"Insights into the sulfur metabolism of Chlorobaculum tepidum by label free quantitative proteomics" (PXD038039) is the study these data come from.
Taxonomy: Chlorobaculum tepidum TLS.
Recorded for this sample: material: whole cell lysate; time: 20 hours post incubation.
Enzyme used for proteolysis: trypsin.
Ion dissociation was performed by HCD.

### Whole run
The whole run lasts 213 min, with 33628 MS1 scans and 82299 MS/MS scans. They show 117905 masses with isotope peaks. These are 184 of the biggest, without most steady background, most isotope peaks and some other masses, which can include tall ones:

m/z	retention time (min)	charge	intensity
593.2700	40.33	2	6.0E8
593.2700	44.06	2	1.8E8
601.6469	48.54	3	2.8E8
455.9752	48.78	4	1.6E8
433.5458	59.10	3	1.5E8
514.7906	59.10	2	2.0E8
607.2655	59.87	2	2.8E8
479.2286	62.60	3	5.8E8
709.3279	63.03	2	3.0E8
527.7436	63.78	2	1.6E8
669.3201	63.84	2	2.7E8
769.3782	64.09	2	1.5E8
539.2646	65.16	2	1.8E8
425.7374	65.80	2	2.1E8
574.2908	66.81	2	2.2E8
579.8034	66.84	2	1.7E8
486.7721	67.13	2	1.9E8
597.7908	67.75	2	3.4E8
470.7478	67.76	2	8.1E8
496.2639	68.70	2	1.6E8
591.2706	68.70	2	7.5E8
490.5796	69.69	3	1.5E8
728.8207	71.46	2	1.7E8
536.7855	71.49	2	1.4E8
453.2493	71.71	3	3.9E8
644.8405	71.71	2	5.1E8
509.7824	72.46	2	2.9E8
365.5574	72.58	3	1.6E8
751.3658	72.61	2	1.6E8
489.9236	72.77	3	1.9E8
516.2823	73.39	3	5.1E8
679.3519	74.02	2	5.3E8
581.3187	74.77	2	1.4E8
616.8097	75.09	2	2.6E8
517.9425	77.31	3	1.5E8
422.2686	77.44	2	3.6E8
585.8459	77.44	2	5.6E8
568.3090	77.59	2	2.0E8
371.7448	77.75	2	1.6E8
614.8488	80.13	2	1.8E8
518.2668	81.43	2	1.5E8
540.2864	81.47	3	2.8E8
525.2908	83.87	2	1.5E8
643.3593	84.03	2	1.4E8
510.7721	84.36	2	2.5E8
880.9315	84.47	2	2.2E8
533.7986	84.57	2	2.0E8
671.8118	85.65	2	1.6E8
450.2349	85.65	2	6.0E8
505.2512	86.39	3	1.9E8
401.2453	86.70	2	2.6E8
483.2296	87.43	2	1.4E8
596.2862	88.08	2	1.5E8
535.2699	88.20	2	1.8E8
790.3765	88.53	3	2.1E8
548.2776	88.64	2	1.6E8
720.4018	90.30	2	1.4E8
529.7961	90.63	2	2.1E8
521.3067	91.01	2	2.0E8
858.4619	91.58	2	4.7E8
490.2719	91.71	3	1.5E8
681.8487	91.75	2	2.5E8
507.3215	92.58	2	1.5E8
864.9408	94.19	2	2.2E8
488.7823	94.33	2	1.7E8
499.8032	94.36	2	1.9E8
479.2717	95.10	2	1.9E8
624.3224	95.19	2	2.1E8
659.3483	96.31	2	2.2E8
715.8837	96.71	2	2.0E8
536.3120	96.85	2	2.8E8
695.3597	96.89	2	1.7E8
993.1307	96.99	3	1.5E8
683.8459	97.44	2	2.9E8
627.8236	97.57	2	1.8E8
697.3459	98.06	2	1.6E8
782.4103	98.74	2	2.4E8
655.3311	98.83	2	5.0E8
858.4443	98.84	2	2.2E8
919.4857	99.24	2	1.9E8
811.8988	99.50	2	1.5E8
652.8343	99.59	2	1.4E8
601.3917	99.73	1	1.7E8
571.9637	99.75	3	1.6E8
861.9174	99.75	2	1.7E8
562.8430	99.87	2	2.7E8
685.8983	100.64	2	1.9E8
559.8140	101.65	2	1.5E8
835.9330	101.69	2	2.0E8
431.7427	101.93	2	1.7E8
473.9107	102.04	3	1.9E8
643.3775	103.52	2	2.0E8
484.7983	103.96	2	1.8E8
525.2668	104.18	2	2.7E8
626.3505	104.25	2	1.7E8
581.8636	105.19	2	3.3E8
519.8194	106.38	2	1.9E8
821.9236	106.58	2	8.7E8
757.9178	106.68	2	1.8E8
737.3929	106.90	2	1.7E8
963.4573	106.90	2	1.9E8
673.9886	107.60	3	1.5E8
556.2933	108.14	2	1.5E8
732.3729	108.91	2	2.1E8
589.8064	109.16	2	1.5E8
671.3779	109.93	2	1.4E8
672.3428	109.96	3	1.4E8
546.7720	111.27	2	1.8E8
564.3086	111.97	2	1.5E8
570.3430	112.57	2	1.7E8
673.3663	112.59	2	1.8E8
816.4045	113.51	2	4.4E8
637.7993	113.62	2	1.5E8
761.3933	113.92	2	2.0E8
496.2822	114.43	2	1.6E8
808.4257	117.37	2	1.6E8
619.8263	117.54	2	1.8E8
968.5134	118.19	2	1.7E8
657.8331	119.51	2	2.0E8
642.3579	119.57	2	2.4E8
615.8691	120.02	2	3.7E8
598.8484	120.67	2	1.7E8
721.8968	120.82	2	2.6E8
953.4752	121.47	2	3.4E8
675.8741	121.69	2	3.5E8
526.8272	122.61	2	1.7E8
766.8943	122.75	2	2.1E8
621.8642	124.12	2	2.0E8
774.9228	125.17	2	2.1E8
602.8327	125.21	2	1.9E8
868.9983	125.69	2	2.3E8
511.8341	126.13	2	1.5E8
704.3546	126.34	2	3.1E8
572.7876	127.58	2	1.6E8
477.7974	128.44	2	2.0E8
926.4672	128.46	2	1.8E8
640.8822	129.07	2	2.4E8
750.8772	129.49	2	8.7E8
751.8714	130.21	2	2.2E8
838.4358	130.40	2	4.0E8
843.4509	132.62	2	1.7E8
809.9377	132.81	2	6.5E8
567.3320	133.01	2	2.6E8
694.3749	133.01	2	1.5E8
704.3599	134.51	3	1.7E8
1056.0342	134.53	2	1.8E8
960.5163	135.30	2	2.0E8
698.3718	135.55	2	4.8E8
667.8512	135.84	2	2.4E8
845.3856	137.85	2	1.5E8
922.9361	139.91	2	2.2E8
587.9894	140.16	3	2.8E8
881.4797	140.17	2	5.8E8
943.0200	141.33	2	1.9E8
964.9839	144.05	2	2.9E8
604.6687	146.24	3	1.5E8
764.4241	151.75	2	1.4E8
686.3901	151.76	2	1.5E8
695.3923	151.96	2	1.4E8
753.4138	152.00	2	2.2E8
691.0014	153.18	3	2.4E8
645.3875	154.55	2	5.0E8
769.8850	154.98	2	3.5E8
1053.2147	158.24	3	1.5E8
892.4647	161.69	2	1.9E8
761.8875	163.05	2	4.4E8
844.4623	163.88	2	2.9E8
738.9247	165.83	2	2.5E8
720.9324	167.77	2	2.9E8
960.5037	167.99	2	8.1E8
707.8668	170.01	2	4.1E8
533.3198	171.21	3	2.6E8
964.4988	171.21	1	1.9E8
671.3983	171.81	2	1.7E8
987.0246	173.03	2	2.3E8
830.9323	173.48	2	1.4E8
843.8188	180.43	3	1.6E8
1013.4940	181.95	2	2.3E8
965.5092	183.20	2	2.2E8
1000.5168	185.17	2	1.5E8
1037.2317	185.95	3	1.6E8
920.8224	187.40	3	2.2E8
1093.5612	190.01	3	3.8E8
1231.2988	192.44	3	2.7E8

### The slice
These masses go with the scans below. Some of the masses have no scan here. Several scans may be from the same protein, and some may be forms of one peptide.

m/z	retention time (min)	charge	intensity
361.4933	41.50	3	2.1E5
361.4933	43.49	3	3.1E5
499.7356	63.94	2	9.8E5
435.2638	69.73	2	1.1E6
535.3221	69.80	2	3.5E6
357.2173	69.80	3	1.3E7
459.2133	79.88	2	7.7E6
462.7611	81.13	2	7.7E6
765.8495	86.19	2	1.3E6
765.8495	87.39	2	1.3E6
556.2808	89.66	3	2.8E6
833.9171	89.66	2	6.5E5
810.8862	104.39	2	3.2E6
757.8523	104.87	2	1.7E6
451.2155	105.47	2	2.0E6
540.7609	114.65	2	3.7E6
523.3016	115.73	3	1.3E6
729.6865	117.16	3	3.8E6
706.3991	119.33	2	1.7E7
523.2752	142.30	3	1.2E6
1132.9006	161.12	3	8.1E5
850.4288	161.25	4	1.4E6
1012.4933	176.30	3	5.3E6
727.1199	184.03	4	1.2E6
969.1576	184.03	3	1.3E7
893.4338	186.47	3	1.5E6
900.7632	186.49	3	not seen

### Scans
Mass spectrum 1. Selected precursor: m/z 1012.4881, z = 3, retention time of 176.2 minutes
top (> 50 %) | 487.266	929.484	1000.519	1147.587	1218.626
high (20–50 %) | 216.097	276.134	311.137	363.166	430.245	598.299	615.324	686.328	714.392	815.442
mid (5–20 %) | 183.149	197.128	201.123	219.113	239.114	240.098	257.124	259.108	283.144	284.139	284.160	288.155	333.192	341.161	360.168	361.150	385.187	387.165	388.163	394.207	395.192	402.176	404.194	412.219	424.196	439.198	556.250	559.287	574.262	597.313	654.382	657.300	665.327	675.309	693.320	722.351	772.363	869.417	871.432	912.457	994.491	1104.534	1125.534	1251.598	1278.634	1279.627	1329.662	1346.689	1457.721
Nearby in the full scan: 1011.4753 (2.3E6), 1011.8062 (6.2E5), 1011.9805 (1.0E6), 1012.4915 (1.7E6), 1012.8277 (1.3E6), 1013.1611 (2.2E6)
Labelled peaks: y2+ = 333.192 | y3+ = 430.245 | y4+ = 487.266 | y5+ = 615.324 | y6+ = 714.392 | y7+ = 815.442 | y8+ = 929.484 | y9+ = 1000.519 | y10+ = 1147.587 | y11+ = 1218.626 | y12+ = 1346.689 | b8+ = 693.320 | b12+ = 1104.534 | b13+ = 1251.598 | y5-NH3+ = 598.299 | y8-NH3+ = 912.457 | y12-NH3+ = 1329.662 | y12-NH3++ = 665.327 | y13-NH3+ = 1457.721 | b5-H2O+ = 388.163 | b7-H2O+ = 574.262 | b8-H2O+ = 675.309 | b9-H2O+ = 772.363 | b10-H2O+ = 871.432 | internal-PV = 197.128 | internal-VT = 201.123 | internal-SQ = 216.097 | internal-AF = 219.113 | internal-QQ = 257.124 | internal-QF = 276.134 | internal-FY-CO = 283.144 | internal-PW = 284.139 | internal-PVS = 284.160 | internal-SVT = 288.155 | internal-FY = 311.137 | internal-GPW = 341.161 | internal-SQF = 363.166 | internal-FQQ = 404.194 | internal-PVSQ = 412.219 | internal-QFY = 439.198 | internal-PVSQF = 559.287 | internal-PVSQFY = 722.351
Best match: GGFGSSVTPVSQFYFQQAFANTVQGPWK
Confidence in the match: fairly high
From: Oxaloacetate decarboxylase, alpha subunit (oadA, Q8KE56)

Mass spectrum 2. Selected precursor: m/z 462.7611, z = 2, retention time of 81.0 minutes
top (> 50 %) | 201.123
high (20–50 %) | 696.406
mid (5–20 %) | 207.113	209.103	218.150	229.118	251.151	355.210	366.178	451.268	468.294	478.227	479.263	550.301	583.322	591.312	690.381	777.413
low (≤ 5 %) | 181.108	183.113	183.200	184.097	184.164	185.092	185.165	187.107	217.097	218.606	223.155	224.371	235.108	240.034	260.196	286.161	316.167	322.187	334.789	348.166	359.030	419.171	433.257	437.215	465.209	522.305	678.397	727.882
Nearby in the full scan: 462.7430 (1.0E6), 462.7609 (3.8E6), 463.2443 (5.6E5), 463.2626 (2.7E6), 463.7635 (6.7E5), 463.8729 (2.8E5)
Labelled peaks: y2+ = 218.150 | y3+ = 355.210 | y4+ = 468.294 | y5+ = 583.322 | y6+ = 696.406 | b2+ = 229.118 | y4-NH3+ = 451.268 | y6-H2O+ = 678.397 | a2+ = 201.123 | internal-HA-CO = 181.108 | internal-HA = 209.103 | internal-LH-CO = 223.155 | internal-LH = 251.151 | internal-LHA = 322.187 | internal-DLH = 366.178 | internal-DLHA = 437.215 | internal-IDLH = 479.263
Best match: DIIDLHAK
Confidence in the match: high
From: Oxaloacetate decarboxylase, alpha subunit (oadA, Q8KE56)

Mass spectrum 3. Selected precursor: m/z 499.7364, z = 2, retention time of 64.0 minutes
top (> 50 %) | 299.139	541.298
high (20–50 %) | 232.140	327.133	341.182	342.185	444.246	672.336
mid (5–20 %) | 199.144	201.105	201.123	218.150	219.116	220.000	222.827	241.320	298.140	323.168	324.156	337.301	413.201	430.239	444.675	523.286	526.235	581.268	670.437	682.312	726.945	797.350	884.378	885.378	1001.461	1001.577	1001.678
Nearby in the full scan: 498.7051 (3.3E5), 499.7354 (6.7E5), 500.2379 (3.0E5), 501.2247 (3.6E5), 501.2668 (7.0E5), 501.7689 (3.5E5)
Labelled peaks: y2+ = 218.150 | y4+ = 444.246 | y5+ = 541.298 | y6+ = 672.336 | b2+ = 327.133 | y2-NH3+ = 201.123 | y5-H2O+ = 523.286 | a2+ = 299.139 | internal-PEA = 298.140 | internal-PPE = 324.156
Best match: YYMPPEAK
Confidence in the match: high
From: Oxaloacetate decarboxylase, alpha subunit (oadA, Q8KE56)

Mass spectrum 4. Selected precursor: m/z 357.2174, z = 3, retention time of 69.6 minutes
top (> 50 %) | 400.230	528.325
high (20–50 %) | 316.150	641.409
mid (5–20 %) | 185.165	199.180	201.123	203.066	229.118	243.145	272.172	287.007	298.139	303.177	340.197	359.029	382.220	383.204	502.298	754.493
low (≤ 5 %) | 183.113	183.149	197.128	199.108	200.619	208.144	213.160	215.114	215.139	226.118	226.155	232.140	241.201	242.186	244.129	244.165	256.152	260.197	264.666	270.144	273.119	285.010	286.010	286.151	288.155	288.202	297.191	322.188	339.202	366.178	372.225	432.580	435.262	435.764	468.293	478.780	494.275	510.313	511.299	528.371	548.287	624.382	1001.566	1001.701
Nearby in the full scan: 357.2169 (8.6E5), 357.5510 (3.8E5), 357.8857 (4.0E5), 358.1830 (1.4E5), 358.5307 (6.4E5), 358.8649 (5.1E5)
Labelled peaks: y2+ = 232.140 | y3+ = 303.177 | y4+ = 400.230 | y4++ = 200.619 | y5+ = 528.325 | y5++ = 264.666 | y6+ = 641.409 | y7+ = 754.493 | y8++ = 435.262 | y9++ = 478.780 | b2+ = 201.123 | b3+ = 316.150 | y2-NH3+ = 215.114 | y3-NH3+ = 286.151 | y4-H2O+ = 382.220 | y4-NH3+ = 383.204 | y5-NH3+ = 511.299 | y5-NH3++ = 256.152 | y6-NH3+ = 624.382 | b2-H2O+ = 183.113 | b3-H2O+ = 298.139 | a3+ = 288.155 | internal-SD = 203.066 | internal-PAG = 226.118 | internal-KP = 226.155 | internal-DL = 229.118 | internal-IK = 242.186 | internal-KPA = 297.191 | y8++ isotope = 435.764
Best match: LSDLIKPAGR
Confidence in the match: high
From: Oxaloacetate decarboxylase, alpha subunit (oadA, Q8KE56)

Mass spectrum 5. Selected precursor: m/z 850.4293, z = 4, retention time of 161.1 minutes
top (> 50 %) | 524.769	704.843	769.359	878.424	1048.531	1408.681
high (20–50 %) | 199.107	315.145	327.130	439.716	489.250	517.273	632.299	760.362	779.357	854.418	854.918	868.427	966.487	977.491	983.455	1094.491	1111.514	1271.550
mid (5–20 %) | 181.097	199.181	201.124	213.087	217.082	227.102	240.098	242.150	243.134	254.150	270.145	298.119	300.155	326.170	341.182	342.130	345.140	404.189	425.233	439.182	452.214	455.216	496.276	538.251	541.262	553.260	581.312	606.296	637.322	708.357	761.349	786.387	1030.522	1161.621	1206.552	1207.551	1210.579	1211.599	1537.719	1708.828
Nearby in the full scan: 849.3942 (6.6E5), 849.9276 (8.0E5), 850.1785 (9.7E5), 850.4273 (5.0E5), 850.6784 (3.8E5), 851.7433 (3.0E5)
Labelled peaks: y3+ = 404.189 | y4+ = 517.273 | y5+ = 632.299 | y6+ = 769.359 | y7+ = 868.427 | y8+ = 983.455 | y9+ = 1111.514 | y10+ = 1210.579 | y12+ = 1408.681 | y12++ = 704.843 | y13+ = 1537.719 | y15++ = 854.418 | b2+ = 199.107 | b3+ = 270.145 | b4+ = 341.182 | b6+ = 553.260 | b8+ = 779.357 | b9+ = 878.424 | b10+ = 977.491 | b11+ = 1048.531 | b12+ = 1161.621 | y9-NH3+ = 1094.491 | y13-H2O++ = 760.362 | b2-H2O+ = 181.097 | b8-H2O+ = 761.349 | b11-H2O+ = 1030.522 | a3+ = 242.150 | internal-TV = 201.124 | internal-PD = 213.087 | internal-SE = 217.082 | internal-PE = 227.102 | internal-LE = 243.134 | internal-GLE = 300.155 | internal-PEV = 326.170 | internal-SEQ-H2O = 327.130 | internal-DPE = 342.130 | internal-SEQ = 345.140 | internal-PDPE = 439.182 | internal-PAAPD = 452.214 | internal-PEVVA = 496.276 | internal-PDPEV = 538.251 | internal-PTVQD = 541.262 | internal-PDPEVV = 637.322 | y15++ isotope = 854.918
Best match: TPAAPDPEVVALASEQLGLEPTVQDVHDINDR at M+2
Confidence in the match: fairly high
Could also be: PTAAPDPEVVALASEQLGLEPTVQDVHDINDR at M+2, very low
These differ by one swap of neighbours.
From: Oxaloacetate decarboxylase, alpha subunit (oadA, Q8KE56)

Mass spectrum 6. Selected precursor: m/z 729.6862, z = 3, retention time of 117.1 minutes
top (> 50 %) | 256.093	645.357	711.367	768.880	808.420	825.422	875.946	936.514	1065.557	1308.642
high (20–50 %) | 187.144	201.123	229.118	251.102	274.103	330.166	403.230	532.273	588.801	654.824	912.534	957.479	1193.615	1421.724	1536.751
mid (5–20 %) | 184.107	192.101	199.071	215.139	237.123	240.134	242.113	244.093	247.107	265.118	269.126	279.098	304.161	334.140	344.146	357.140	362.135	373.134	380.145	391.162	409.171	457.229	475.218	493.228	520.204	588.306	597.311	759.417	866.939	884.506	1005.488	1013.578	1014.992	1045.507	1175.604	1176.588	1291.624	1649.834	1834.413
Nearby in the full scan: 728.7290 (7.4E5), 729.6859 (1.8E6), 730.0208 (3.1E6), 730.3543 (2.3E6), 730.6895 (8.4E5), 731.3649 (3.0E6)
Labelled peaks: y2+ = 304.161 | y3+ = 403.230 | y4+ = 532.273 | y5+ = 645.357 | y6+ = 808.420 | y7+ = 936.514 | y8+ = 1065.557 | y9+ = 1193.615 | y9++ = 597.311 | y10+ = 1308.642 | y10++ = 654.824 | y11+ = 1421.724 | y11++ = 711.367 | y12+ = 1536.751 | y12++ = 768.880 | y13+ = 1649.834 | y13++ = 825.422 | y14++ = 875.946 | y15++ = 957.479 | y16++ = 1014.992 | b3+ = 274.103 | y9-H2O+ = 1175.604 | y9-NH3+ = 1176.588 | y9-H2O++ = 588.306 | y9-NH3++ = 588.801 | y10-NH3+ = 1291.624 | y14-H2O++ = 866.939 | b3-H2O+ = 256.093 | b5-H2O+ = 520.204 | internal-TL-CO = 187.144 | internal-LD-CO = 201.123 | internal-TL = 215.139 | internal-LD = 229.118 | internal-YT-CO = 237.123 | internal-DQ = 244.093 | internal-YT-H2O = 247.107 | internal-DY-CO = 251.102 | internal-YT = 265.118 | internal-DY = 279.098 | internal-TLD = 330.166 | internal-DID = 344.146 | internal-TDY-H2O = 362.135 | internal-DQE = 373.134 | internal-TDY = 380.145 | internal-LDID = 457.229 | internal-DYTL = 493.228
Best match: GTDYTLDIDQEKYLEVER
Confidence in the match: high
From: Oxaloacetate decarboxylase, alpha subunit (oadA, Q8KE56)

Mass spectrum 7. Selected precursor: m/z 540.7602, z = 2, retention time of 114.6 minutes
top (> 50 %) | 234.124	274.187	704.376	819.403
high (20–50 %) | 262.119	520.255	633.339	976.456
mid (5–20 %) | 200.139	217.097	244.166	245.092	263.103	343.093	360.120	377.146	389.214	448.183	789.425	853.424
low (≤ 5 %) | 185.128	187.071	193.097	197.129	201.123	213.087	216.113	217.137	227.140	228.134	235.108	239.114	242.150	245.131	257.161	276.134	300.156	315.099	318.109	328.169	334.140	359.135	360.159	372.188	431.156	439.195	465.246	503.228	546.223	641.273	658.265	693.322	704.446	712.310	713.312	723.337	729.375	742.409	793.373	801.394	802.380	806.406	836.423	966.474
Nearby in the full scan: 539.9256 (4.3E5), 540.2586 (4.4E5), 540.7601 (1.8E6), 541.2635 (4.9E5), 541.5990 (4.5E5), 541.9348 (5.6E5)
Labelled peaks: y2+ = 274.187 | y3+ = 389.214 | y4+ = 520.255 | y5+ = 633.339 | y6+ = 704.376 | y7+ = 819.403 | y8+ = 966.474 | b2+ = 262.119 | b3+ = 377.146 | b4+ = 448.183 | y2-NH3+ = 257.161 | y3-NH3+ = 372.188 | y4-NH3+ = 503.228 | y7-H2O+ = 801.394 | y7-NH3+ = 802.380 | b2-NH3+ = 245.092 | b3-H2O+ = 359.135 | b3-NH3+ = 360.120 | b4-NH3+ = 431.156 | a2+ = 234.124 | internal-AL = 185.128 | internal-DA = 187.071 | internal-LM-CO = 217.137 | internal-FD-CO = 235.108 | internal-LM = 245.131 | internal-FD = 263.103 | internal-DAL = 300.156 | internal-FDA = 334.140 | internal-LMD = 360.159
Best match: NFDALMDVR
Confidence in the match: high
From: Oxaloacetate decarboxylase, alpha subunit (oadA, Q8KE56)

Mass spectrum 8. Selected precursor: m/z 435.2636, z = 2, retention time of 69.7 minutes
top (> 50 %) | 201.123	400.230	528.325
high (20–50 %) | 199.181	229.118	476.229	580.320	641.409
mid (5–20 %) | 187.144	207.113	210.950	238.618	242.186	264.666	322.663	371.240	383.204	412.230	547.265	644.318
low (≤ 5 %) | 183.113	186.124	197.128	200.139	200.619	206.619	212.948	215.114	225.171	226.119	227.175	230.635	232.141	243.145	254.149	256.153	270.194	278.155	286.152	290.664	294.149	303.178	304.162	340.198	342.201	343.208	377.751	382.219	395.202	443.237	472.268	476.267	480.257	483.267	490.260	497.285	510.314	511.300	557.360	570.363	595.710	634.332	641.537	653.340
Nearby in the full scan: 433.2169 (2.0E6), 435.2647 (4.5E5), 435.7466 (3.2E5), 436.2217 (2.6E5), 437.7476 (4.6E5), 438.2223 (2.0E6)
Relative to scan 4, the neutral mass is about 200.12 Da lighter. Shared peaks include scan 4's y2+, y3+, y4+, y4++, y5+, y5++ and y6+.
Labelled peaks: y2+ = 232.141 | y3+ = 303.178 | y4+ = 400.230 | y4++ = 200.619 | y5+ = 528.325 | y5++ = 264.666 | y6+ = 641.409 | y7++ = 377.751 | b2+ = 229.118 | b3+ = 342.201 | y2-NH3+ = 215.114 | y3-NH3+ = 286.152 | y4-H2O+ = 382.219 | y4-NH3+ = 383.204 | y5-NH3+ = 511.300 | y5-NH3++ = 256.153 | a2+ = 201.123 | internal-LI-CO = 199.181 | internal-PAG = 226.119 | internal-LI = 227.175 | internal-IK = 242.186
Best match: DLIKPAGR
Confidence in the match: high
From: Oxaloacetate decarboxylase, alpha subunit (oadA, Q8KE56)

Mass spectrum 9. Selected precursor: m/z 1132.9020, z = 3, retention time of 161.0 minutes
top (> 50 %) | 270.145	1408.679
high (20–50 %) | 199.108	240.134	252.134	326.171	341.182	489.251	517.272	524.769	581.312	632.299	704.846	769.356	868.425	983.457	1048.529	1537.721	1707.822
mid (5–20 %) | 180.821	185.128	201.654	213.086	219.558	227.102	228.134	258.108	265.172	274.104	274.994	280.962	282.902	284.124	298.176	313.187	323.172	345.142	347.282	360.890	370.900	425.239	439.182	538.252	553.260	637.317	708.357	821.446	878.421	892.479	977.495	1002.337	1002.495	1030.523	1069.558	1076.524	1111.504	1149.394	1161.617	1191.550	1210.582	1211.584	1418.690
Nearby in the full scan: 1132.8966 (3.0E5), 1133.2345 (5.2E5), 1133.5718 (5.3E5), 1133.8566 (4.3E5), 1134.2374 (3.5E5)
Labelled peaks: y4+ = 517.272 | y5+ = 632.299 | y6+ = 769.356 | y7+ = 868.425 | y8+ = 983.457 | y9+ = 1111.504 | y10+ = 1210.582 | y12+ = 1408.679 | y12++ = 704.846 | y13+ = 1537.721 | y15+ = 1707.822 | b2+ = 199.108 | b3+ = 270.145 | b4+ = 341.182 | b6+ = 553.260 | b9+ = 878.421 | b10+ = 977.495 | b11+ = 1048.529 | b12+ = 1161.617 | b3-H2O+ = 252.134 | b4-H2O+ = 323.172 | b11-H2O+ = 1030.523 | a4+ = 313.187 | internal-AL = 185.128 | internal-PD = 213.086 | internal-PE = 227.102 | internal-VQ = 228.134 | internal-PAA = 240.134 | internal-EQ = 258.108 | internal-APD = 284.124 | internal-PTV = 298.176 | internal-PEV = 326.171 | internal-SEQ = 345.142 | internal-PEVV = 425.239 | internal-PDPE = 439.182 | internal-PDPEV = 538.252 | internal-PDPEVV = 637.317 | y10+ isotope = 1211.584
Best match: TPAAPDPEVVALASEQLGLEPTVQDVHDINDR
Confidence in the match: high
From: Oxaloacetate decarboxylase, alpha subunit (oadA, Q8KE56)

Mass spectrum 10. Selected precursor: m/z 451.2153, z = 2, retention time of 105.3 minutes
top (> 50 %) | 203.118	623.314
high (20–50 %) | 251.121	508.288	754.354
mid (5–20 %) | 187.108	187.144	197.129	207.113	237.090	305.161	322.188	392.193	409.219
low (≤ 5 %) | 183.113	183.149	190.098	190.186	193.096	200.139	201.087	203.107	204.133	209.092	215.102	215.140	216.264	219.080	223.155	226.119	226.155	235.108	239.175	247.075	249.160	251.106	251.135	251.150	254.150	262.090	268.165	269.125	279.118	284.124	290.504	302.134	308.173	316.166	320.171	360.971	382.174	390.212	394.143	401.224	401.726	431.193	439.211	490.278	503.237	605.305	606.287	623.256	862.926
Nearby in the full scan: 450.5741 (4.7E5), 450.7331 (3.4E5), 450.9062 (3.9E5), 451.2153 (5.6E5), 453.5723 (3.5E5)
Labelled peaks: y2+ = 322.188 | y3+ = 409.219 | y4+ = 508.288 | y5+ = 623.314 | y6+ = 754.354 | b2+ = 279.118 | b3+ = 394.143 | y2-NH3+ = 305.161 | y3-NH3+ = 392.193 | y4-H2O+ = 490.278 | y5-H2O+ = 605.305 | y5-NH3+ = 606.287 | a2+ = 251.121 | internal-VS = 187.108 | internal-SF-CO = 207.113 | internal-DV = 215.102 | internal-MD-CO = 219.080 | internal-SF = 235.108 | internal-MD = 247.075 | internal-DVS-H2O = 284.124 | internal-DVS = 302.134
Best match: FMDVSFR
Confidence in the match: high
From: Oxaloacetate decarboxylase, alpha subunit (oadA, Q8KE56)

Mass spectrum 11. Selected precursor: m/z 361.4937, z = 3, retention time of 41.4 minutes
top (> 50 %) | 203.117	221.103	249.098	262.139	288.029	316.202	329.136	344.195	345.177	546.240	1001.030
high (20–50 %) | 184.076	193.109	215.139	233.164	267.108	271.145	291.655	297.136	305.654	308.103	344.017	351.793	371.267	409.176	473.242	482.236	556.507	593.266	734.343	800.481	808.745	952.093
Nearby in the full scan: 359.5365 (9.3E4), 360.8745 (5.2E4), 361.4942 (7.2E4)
Labelled peaks: y2+ = 262.139 | y3+ = 409.176 | y4+ = 546.240 | y3-CH4SO+ = 345.177 | y4-CH4SO+ = 482.236 | y5-H2O++ = 329.136 | b3-CH4SO+ = 344.195 | b4-CH4SO+ = 473.242
Best match: M(+15.99)FIEHM(+15.99)DK
Confidence in the match: fairly high
From: Oxaloacetate decarboxylase, alpha subunit (oadA, Q8KE56)

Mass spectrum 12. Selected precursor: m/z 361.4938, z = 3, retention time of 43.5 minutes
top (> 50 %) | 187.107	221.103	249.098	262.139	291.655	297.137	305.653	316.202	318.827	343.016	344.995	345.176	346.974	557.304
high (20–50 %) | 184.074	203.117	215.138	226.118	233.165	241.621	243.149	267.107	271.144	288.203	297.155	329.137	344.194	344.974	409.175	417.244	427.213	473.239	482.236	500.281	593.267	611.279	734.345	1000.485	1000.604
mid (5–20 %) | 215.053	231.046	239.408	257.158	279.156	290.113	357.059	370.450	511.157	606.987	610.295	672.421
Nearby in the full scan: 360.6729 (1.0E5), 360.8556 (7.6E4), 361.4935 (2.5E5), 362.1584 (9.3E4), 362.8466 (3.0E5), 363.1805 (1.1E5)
Labelled peaks: y2+ = 262.139 | y3+ = 409.175 | y3-CH4SO+ = 345.176 | y4-CH4SO+ = 482.236 | y5-CH4SO+ = 611.279 | y5-H2O++ = 329.137 | b3-CH4SO+ = 344.194 | b4-CH4SO+ = 473.239 | b5-CH4SO+ = 610.295
Best match: M(+15.99)FIEHM(+15.99)DK
Confidence in the match: medium
From: Oxaloacetate decarboxylase, alpha subunit (oadA, Q8KE56), if the peptide is right

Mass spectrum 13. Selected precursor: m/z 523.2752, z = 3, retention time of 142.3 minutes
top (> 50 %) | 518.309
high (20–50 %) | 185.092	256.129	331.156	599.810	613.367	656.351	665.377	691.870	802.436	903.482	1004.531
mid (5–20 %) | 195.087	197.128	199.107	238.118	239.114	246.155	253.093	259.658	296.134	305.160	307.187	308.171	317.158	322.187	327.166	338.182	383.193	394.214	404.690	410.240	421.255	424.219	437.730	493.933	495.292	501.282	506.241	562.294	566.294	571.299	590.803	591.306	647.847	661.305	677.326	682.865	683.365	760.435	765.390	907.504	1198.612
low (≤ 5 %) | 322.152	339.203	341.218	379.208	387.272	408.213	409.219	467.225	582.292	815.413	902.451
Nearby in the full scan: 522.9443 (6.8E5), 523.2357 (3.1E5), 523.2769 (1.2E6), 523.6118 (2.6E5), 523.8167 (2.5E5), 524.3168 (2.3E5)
Labelled peaks: y3+ = 387.272 | y5+ = 613.367 | y5++ = 307.187 | y6+ = 760.435 | y7+ = 907.504 | b2+ = 253.093 | b6+ = 661.305 | b6++ = 331.156 | b7++ = 404.690 | b5-H2O+ = 506.241 | b6-H2O++ = 322.152
Best match: DHGTLHFFPEVIR
Confidence in the match: fairly high
From: Oxaloacetate decarboxylase, alpha subunit (oadA, Q8KE56)

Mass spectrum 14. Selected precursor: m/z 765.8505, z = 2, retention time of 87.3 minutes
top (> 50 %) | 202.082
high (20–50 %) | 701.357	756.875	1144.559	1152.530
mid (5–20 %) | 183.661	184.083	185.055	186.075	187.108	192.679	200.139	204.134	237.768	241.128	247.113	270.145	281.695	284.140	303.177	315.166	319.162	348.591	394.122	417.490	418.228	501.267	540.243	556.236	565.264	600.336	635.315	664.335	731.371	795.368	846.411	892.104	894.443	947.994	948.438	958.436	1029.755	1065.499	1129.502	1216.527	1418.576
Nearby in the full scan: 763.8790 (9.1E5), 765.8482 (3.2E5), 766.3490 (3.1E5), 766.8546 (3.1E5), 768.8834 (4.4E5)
Labelled peaks: y2+ = 204.134 | y3+ = 319.162 | y4+ = 418.228 | y5+ = 565.264 | y6+ = 664.335 | y7+ = 795.368 | y8+ = 958.436 | y10+ = 1129.502 | y11+ = 1216.527 | b2+ = 202.082 | b3+ = 315.166 | y2-NH3+ = 187.108 | y5-CH4SO+ = 501.267 | y6-CH4SO+ = 600.336 | y7-CH4SO+ = 731.371 | y8-CH4SO+ = 894.443 | y10-CH4SO+ = 1065.499 | y11-CH4SO+ = 1152.530 | b2-NH3+ = 185.055 | b6-NH3+ = 556.236 | internal-VM(+15.99) = 247.113
Best match: SNLSGNYMVM(+15.99)VDGK
Confidence in the match: high
From: Oxaloacetate decarboxylase, alpha subunit (oadA, Q8KE56)

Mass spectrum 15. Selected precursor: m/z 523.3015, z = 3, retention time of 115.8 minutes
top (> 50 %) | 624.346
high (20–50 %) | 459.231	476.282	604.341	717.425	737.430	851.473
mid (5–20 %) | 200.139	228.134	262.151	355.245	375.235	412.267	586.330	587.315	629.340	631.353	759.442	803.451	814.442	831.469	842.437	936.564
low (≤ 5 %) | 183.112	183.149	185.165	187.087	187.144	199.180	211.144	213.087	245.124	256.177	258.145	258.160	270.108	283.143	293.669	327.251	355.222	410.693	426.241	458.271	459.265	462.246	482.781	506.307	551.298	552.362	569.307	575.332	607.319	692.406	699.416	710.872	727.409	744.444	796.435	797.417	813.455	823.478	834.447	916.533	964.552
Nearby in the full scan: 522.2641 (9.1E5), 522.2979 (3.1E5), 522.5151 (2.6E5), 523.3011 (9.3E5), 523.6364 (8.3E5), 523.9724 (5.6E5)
Labelled peaks: y2+ = 262.151 | y3+ = 375.235 | y4+ = 476.282 | y5+ = 604.341 | y6+ = 717.425 | y7+ = 831.469 | b2+ = 256.177 | b3+ = 355.245 | b4+ = 412.267 | b6+ = 624.346 | b7+ = 737.430 | b8+ = 851.473 | b8++ = 426.241 | b9+ = 964.552 | b9++ = 482.781 | y2-NH3+ = 245.124 | y4-H2O+ = 458.271 | y5-H2O+ = 586.330 | y5-NH3+ = 587.315 | y5-H2O++ = 293.669 | y6-H2O+ = 699.416 | y7-H2O+ = 813.455 | y7-NH3+ = 814.442 | b8-NH3+ = 834.447 | a3+ = 327.251 | a8+ = 823.478 | a9+ = 936.564 | internal-IN-CO = 200.139 | internal-PD = 213.087 | internal-IN = 228.134 | internal-GPD = 270.108
Best match: RVVGPDINLQTLSR
Confidence in the match: high
From: Oxaloacetate decarboxylase, alpha subunit (oadA, Q8KE56)

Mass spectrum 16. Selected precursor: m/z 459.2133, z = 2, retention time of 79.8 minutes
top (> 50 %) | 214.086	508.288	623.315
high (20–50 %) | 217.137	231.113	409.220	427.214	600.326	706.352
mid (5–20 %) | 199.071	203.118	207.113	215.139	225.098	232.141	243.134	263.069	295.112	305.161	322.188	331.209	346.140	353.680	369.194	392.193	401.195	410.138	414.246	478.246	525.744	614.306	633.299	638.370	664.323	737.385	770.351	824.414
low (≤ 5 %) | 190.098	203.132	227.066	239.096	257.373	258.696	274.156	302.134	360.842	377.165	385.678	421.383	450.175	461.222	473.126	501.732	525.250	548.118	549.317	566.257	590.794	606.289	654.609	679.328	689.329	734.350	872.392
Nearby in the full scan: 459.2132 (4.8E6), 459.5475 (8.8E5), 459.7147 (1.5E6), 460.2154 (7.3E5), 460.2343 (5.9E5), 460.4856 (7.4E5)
Compared with scan 10, this peptide measures about 16.00 Da heavier. The peaks in common include that scan's y2+, y3+, y4+ and y5+. Moved by the same mass: scan 10's b2+ to 295.112, b3+ to 410.138, y6+ to 770.351.
Labelled peaks: y2+ = 322.188 | y3+ = 409.220 | y4+ = 508.288 | y5+ = 623.315 | y6+ = 770.351 | y6++ = 385.678 | b2+ = 295.112 | b3+ = 410.138 | y2-NH3+ = 305.161 | y3-NH3+ = 392.193 | y5-NH3+ = 606.289 | y6-CH4SO+ = 706.352 | y6-CH4SO++ = 353.680 | y6-NH3++ = 377.165 | b2-CH4SO+ = 231.113 | b3-CH4SO+ = 346.140 | precursor-CH4SO++ = 427.214 | internal-DVS = 302.134
Best match: FM(+15.99)DVSFR
Confidence in the match: high
From: Oxaloacetate decarboxylase, alpha subunit (oadA, Q8KE56)

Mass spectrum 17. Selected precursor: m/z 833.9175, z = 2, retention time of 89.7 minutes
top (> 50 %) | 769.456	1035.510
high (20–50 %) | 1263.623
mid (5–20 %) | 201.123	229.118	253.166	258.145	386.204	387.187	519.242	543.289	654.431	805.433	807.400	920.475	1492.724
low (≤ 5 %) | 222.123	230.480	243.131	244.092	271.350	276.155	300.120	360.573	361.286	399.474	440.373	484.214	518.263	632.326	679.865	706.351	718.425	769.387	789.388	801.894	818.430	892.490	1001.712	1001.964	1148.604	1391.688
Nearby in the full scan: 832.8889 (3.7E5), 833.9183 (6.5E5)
Labelled peaks: y2+ = 276.155 | y4+ = 519.242 | y5+ = 632.326 | b5+ = 543.289 | b6+ = 706.351 | b7+ = 807.400 | b9+ = 1035.510 | b9++ = 518.263 | b10+ = 1148.604 | b11+ = 1263.623 | b12+ = 1391.688 | y2-H2O+ = 258.145 | y3-H2O+ = 386.204 | y3-NH3+ = 387.187 | b2-NH3+ = 253.166 | b7-H2O+ = 789.388 | internal-LD-CO = 201.123 | internal-LD = 229.118 | internal-DQ = 244.092
Best match: LRGTDYTLDIDQEK
Confidence in the match: high
From: Oxaloacetate decarboxylase, alpha subunit (oadA, Q8KE56)

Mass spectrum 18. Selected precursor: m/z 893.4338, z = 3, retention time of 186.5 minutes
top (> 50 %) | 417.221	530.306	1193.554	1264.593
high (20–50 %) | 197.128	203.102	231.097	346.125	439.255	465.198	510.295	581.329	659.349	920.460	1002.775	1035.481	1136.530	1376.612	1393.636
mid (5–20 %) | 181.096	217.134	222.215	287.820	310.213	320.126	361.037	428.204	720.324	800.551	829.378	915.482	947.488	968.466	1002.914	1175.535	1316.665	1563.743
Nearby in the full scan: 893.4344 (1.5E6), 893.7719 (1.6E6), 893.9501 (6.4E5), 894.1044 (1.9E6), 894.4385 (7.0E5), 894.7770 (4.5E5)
Labelled peaks: y5+ = 417.221 | y6+ = 530.306 | y7+ = 659.349 | y9+ = 920.460 | y10+ = 1035.481 | y11+ = 1136.530 | y12+ = 1193.554 | y13+ = 1264.593 | y14+ = 1393.636 | y16+ = 1563.743 | b2+ = 231.097 | b3+ = 346.125 | b8+ = 915.482 | y12-H2O+ = 1175.535 | y14-NH3+ = 1376.612 | a2+ = 203.102 | internal-PV = 197.128 | internal-LPV = 310.213 | internal-PVLE = 439.255 | internal-PVLEA = 510.295 | internal-PVLEAA = 581.329
Best match: TEDFLPVLEAAVEAGTDNFEIGGGAR
Confidence in the match: high
From: Oxaloacetate decarboxylase, alpha subunit (oadA, Q8KE56)

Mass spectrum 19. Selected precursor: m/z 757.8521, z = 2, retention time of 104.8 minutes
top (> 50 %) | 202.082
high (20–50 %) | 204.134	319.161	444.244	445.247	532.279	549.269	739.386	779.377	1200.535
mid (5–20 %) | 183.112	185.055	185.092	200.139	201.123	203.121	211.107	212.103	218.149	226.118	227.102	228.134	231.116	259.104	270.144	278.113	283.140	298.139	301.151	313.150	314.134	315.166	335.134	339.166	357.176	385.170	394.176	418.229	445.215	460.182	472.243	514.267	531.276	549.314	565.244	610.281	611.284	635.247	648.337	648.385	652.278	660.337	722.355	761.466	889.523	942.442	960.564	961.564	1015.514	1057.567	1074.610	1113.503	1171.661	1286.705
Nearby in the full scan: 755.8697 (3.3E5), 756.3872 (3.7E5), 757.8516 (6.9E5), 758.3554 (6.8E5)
Against scan 14, the neutral mass is about 16.00 Da lighter. Shared peaks include scan 14's b2+, b3+, y2+, y3+ and y4+. Moved by the same mass: scan 14's y5+ to 549.269, y6+ to 648.337, y7+ to 779.377, y8+ to 942.442, y10+ to 1113.503.
Labelled peaks: y2+ = 204.134 | y3+ = 319.161 | y4+ = 418.229 | y5+ = 549.269 | y6+ = 648.337 | y7+ = 779.377 | y8+ = 942.442 | y10+ = 1113.503 | y11+ = 1200.535 | b2+ = 202.082 | b3+ = 315.166 | y3-H2O+ = 301.151 | b2-NH3+ = 185.055 | b3-NH3+ = 298.139 | b4-NH3+ = 385.170 | internal-LS-H2O = 183.112 | internal-NL-CO = 200.139 | internal-LS = 201.123 | internal-MV-CO = 203.121 | internal-NL = 228.134 | internal-MV = 231.116 | internal-SGN = 259.104 | internal-NY = 278.113 | internal-GNY = 335.134 | internal-YMV = 394.176
Best match: SNLSGNYMVMVDGK
Confidence in the match: high
From: Oxaloacetate decarboxylase, alpha subunit (oadA, Q8KE56)

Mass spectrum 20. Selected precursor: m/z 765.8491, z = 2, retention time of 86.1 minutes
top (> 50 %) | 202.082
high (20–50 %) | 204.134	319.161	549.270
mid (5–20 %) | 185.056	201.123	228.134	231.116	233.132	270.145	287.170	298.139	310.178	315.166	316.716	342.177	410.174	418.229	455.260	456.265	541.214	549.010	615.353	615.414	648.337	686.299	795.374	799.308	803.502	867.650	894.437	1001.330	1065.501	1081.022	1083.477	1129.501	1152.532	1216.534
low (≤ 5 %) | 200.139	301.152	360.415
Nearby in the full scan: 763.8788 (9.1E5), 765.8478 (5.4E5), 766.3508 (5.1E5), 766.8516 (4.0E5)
Same precursor as scan 14. A modification may sit on another residue here, which would move the fragments between the two sites. The peaks in common include scan 14's b2+, b3+, y2+, y3+, y4+, y7+, y10+ and y11+.
Labelled peaks: y2+ = 204.134 | y3+ = 319.161 | y4+ = 418.229 | y5+ = 549.270 | y6+ = 648.337 | y7+ = 795.374 | y10+ = 1129.501 | y11+ = 1216.534 | b2+ = 202.082 | b3+ = 315.166 | y3-H2O+ = 301.152 | y8-CH4SO+ = 894.437 | y10-CH4SO+ = 1065.501 | y11-CH4SO+ = 1152.532 | b2-NH3+ = 185.056 | b3-NH3+ = 298.139 | a3+ = 287.170 | internal-NL-CO = 200.139 | internal-LS = 201.123 | internal-NL = 228.134 | internal-VM = 231.116 | internal-YM(+15.99)V = 410.174 | internal-YM(+15.99)VM = 541.214
Best match: SNLSGNYM(+15.99)VMVDGK
Confidence in the match: high
From: Oxaloacetate decarboxylase, alpha subunit (oadA, Q8KE56)

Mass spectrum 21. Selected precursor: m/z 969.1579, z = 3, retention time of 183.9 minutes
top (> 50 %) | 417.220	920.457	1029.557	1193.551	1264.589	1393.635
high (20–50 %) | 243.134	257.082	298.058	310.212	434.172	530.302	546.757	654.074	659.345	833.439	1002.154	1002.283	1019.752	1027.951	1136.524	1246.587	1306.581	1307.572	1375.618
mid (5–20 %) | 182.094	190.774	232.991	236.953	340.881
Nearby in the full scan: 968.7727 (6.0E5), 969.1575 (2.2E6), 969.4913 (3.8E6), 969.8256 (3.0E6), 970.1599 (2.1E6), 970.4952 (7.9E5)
Against scan 18, this peptide measures about 227.17 Da heavier. Shared peaks include scan 18's y5+, y6+, y7+, y9+, y11+, y12+, y13+ and y14+.
Labelled peaks: y5+ = 417.220 | y6+ = 530.302 | y7+ = 659.345 | y9+ = 920.457 | y11+ = 1136.524 | y12+ = 1193.551 | y13+ = 1264.589 | y14+ = 1393.635 | b7+ = 833.439 | b9+ = 1029.557 | y13-H2O+ = 1246.587 | y14-H2O+ = 1375.618 | internal-LE = 243.134 | internal-LPV = 310.212
Best match: VKTEDFLPVLEAAVEAGTDNFEIGGGAR
Confidence in the match: fairly high
From: Oxaloacetate decarboxylase, alpha subunit (oadA, Q8KE56)

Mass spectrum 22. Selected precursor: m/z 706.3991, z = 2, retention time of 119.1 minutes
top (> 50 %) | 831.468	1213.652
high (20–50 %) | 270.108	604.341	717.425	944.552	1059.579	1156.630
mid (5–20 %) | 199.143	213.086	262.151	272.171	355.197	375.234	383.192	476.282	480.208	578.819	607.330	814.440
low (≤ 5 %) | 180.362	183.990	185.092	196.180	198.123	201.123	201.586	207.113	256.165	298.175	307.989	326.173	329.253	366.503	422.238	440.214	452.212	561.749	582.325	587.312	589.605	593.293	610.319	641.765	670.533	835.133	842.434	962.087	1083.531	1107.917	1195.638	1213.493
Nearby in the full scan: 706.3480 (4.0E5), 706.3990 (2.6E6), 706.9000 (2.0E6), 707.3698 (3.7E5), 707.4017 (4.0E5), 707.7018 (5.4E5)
Against scan 15, the neutral mass is about 156.10 Da lighter. Shared peaks include scan 15's y2+, y3+, y4+, y5+, y6+ and y7+. Shifted by that mass: scan 15's b3+ to 199.143 (b2+ here), b4+ to 256.165 (b3+ here).
Labelled peaks: y2+ = 262.151 | y3+ = 375.234 | y4+ = 476.282 | y5+ = 604.341 | y6+ = 717.425 | y7+ = 831.468 | y8+ = 944.552 | y9+ = 1059.579 | y10+ = 1156.630 | y10++ = 578.819 | y11+ = 1213.652 | y11++ = 607.330 | b2+ = 199.143 | b3+ = 256.165 | y5-NH3+ = 587.312 | y7-NH3+ = 814.440 | y11-H2O+ = 1195.638 | internal-PD-CO = 185.092 | internal-LS = 201.123 | internal-PD = 213.086 | internal-GPD = 270.108 | internal-PDI = 326.173 | internal-GPDI = 383.192 | internal-PDIN = 440.214
Best match: VVGPDINLQTLSR
Confidence in the match: high
From: Oxaloacetate decarboxylase, alpha subunit (oadA, Q8KE56)

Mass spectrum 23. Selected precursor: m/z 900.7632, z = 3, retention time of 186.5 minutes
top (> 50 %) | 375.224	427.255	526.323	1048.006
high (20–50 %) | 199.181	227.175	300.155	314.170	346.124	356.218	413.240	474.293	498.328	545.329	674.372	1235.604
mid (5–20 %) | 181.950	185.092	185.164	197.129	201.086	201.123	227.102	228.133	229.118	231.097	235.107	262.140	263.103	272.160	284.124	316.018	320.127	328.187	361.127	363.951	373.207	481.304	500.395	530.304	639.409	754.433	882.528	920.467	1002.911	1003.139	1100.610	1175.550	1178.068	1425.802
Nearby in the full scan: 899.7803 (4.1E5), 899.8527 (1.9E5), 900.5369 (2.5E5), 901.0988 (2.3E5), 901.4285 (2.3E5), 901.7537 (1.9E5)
Labelled peaks: y6+ = 530.304 | y9+ = 920.467 | y21++ = 1048.006 | y23++ = 1178.068 | y24++ = 1235.604 | b2+ = 231.097 | b3+ = 346.124 | y12-H2O+ = 1175.550
Best match: TEDFLPVLEAAVEAGTDNFEIGGGAR + a sodium ion in place of a proton (+21.982 Da) (site open)
Confidence in the match: low
From: Oxaloacetate decarboxylase, alpha subunit (oadA, Q8KE56), if the peptide is right

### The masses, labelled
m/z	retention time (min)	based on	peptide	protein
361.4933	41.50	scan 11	M(+15.99)FIEHM(+15.99)DK	oadA
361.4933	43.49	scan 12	M(+15.99)FIEHM(+15.99)DK (uncertain)	oadA, if the peptide is right
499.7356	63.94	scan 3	YYMPPEAK	oadA
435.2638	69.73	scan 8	DLIKPAGR	oadA
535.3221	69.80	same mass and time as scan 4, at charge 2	LSDLIKPAGR	oadA
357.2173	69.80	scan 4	LSDLIKPAGR	oadA
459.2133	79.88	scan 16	FM(+15.99)DVSFR	oadA
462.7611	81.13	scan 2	DIIDLHAK	oadA
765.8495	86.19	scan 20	SNLSGNYM(+15.99)VMVDGK	oadA
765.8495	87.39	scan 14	SNLSGNYMVM(+15.99)VDGK	oadA
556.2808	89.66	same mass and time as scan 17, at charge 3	LRGTDYTLDIDQEK	oadA
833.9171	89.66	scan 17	LRGTDYTLDIDQEK	oadA
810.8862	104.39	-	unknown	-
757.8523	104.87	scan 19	SNLSGNYMVMVDGK	oadA
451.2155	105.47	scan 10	FMDVSFR	oadA
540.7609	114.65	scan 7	NFDALMDVR	oadA
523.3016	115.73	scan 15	RVVGPDINLQTLSR	oadA
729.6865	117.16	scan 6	GTDYTLDIDQEKYLEVER	oadA
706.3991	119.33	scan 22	VVGPDINLQTLSR	oadA
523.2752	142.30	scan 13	DHGTLHFFPEVIR	oadA
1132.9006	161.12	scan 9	TPAAPDPEVVALASEQLGLEPTVQDVHDINDR	oadA
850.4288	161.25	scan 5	TPAAPDPEVVALASEQLGLEPTVQDVHDINDR at M+2	oadA
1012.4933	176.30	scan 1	GGFGSSVTPVSQFYFQQAFANTVQGPWK	oadA
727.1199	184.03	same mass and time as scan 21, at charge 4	VKTEDFLPVLEAAVEAGTDNFEIGGGAR	oadA
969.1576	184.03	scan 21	VKTEDFLPVLEAAVEAGTDNFEIGGGAR	oadA
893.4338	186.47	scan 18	TEDFLPVLEAAVEAGTDNFEIGGGAR	oadA
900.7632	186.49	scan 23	TEDFLPVLEAAVEAGTDNFEIGGGAR with a sodium ion in place of a proton (+21.982 Da); the site is not settled (only a guess)	oadA, if the peptide is right

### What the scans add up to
- Scans 1, 2, 3, 4, 5, 6, 7, 8, 9, 10, 11, 13, 14, 15, 16, 17, 18, 19, 20, 21 and 22: 17 peptides of Oxaloacetate decarboxylase, alpha subunit (oadA, Q8KE56). These scans cover residues 6-12, 23-50, 71-84, 97-104, 116-124, 261-296, 321-333, 342-369, 386-417 and 496-519 of its 627 residues. Scans 12 and 23 may belong here too.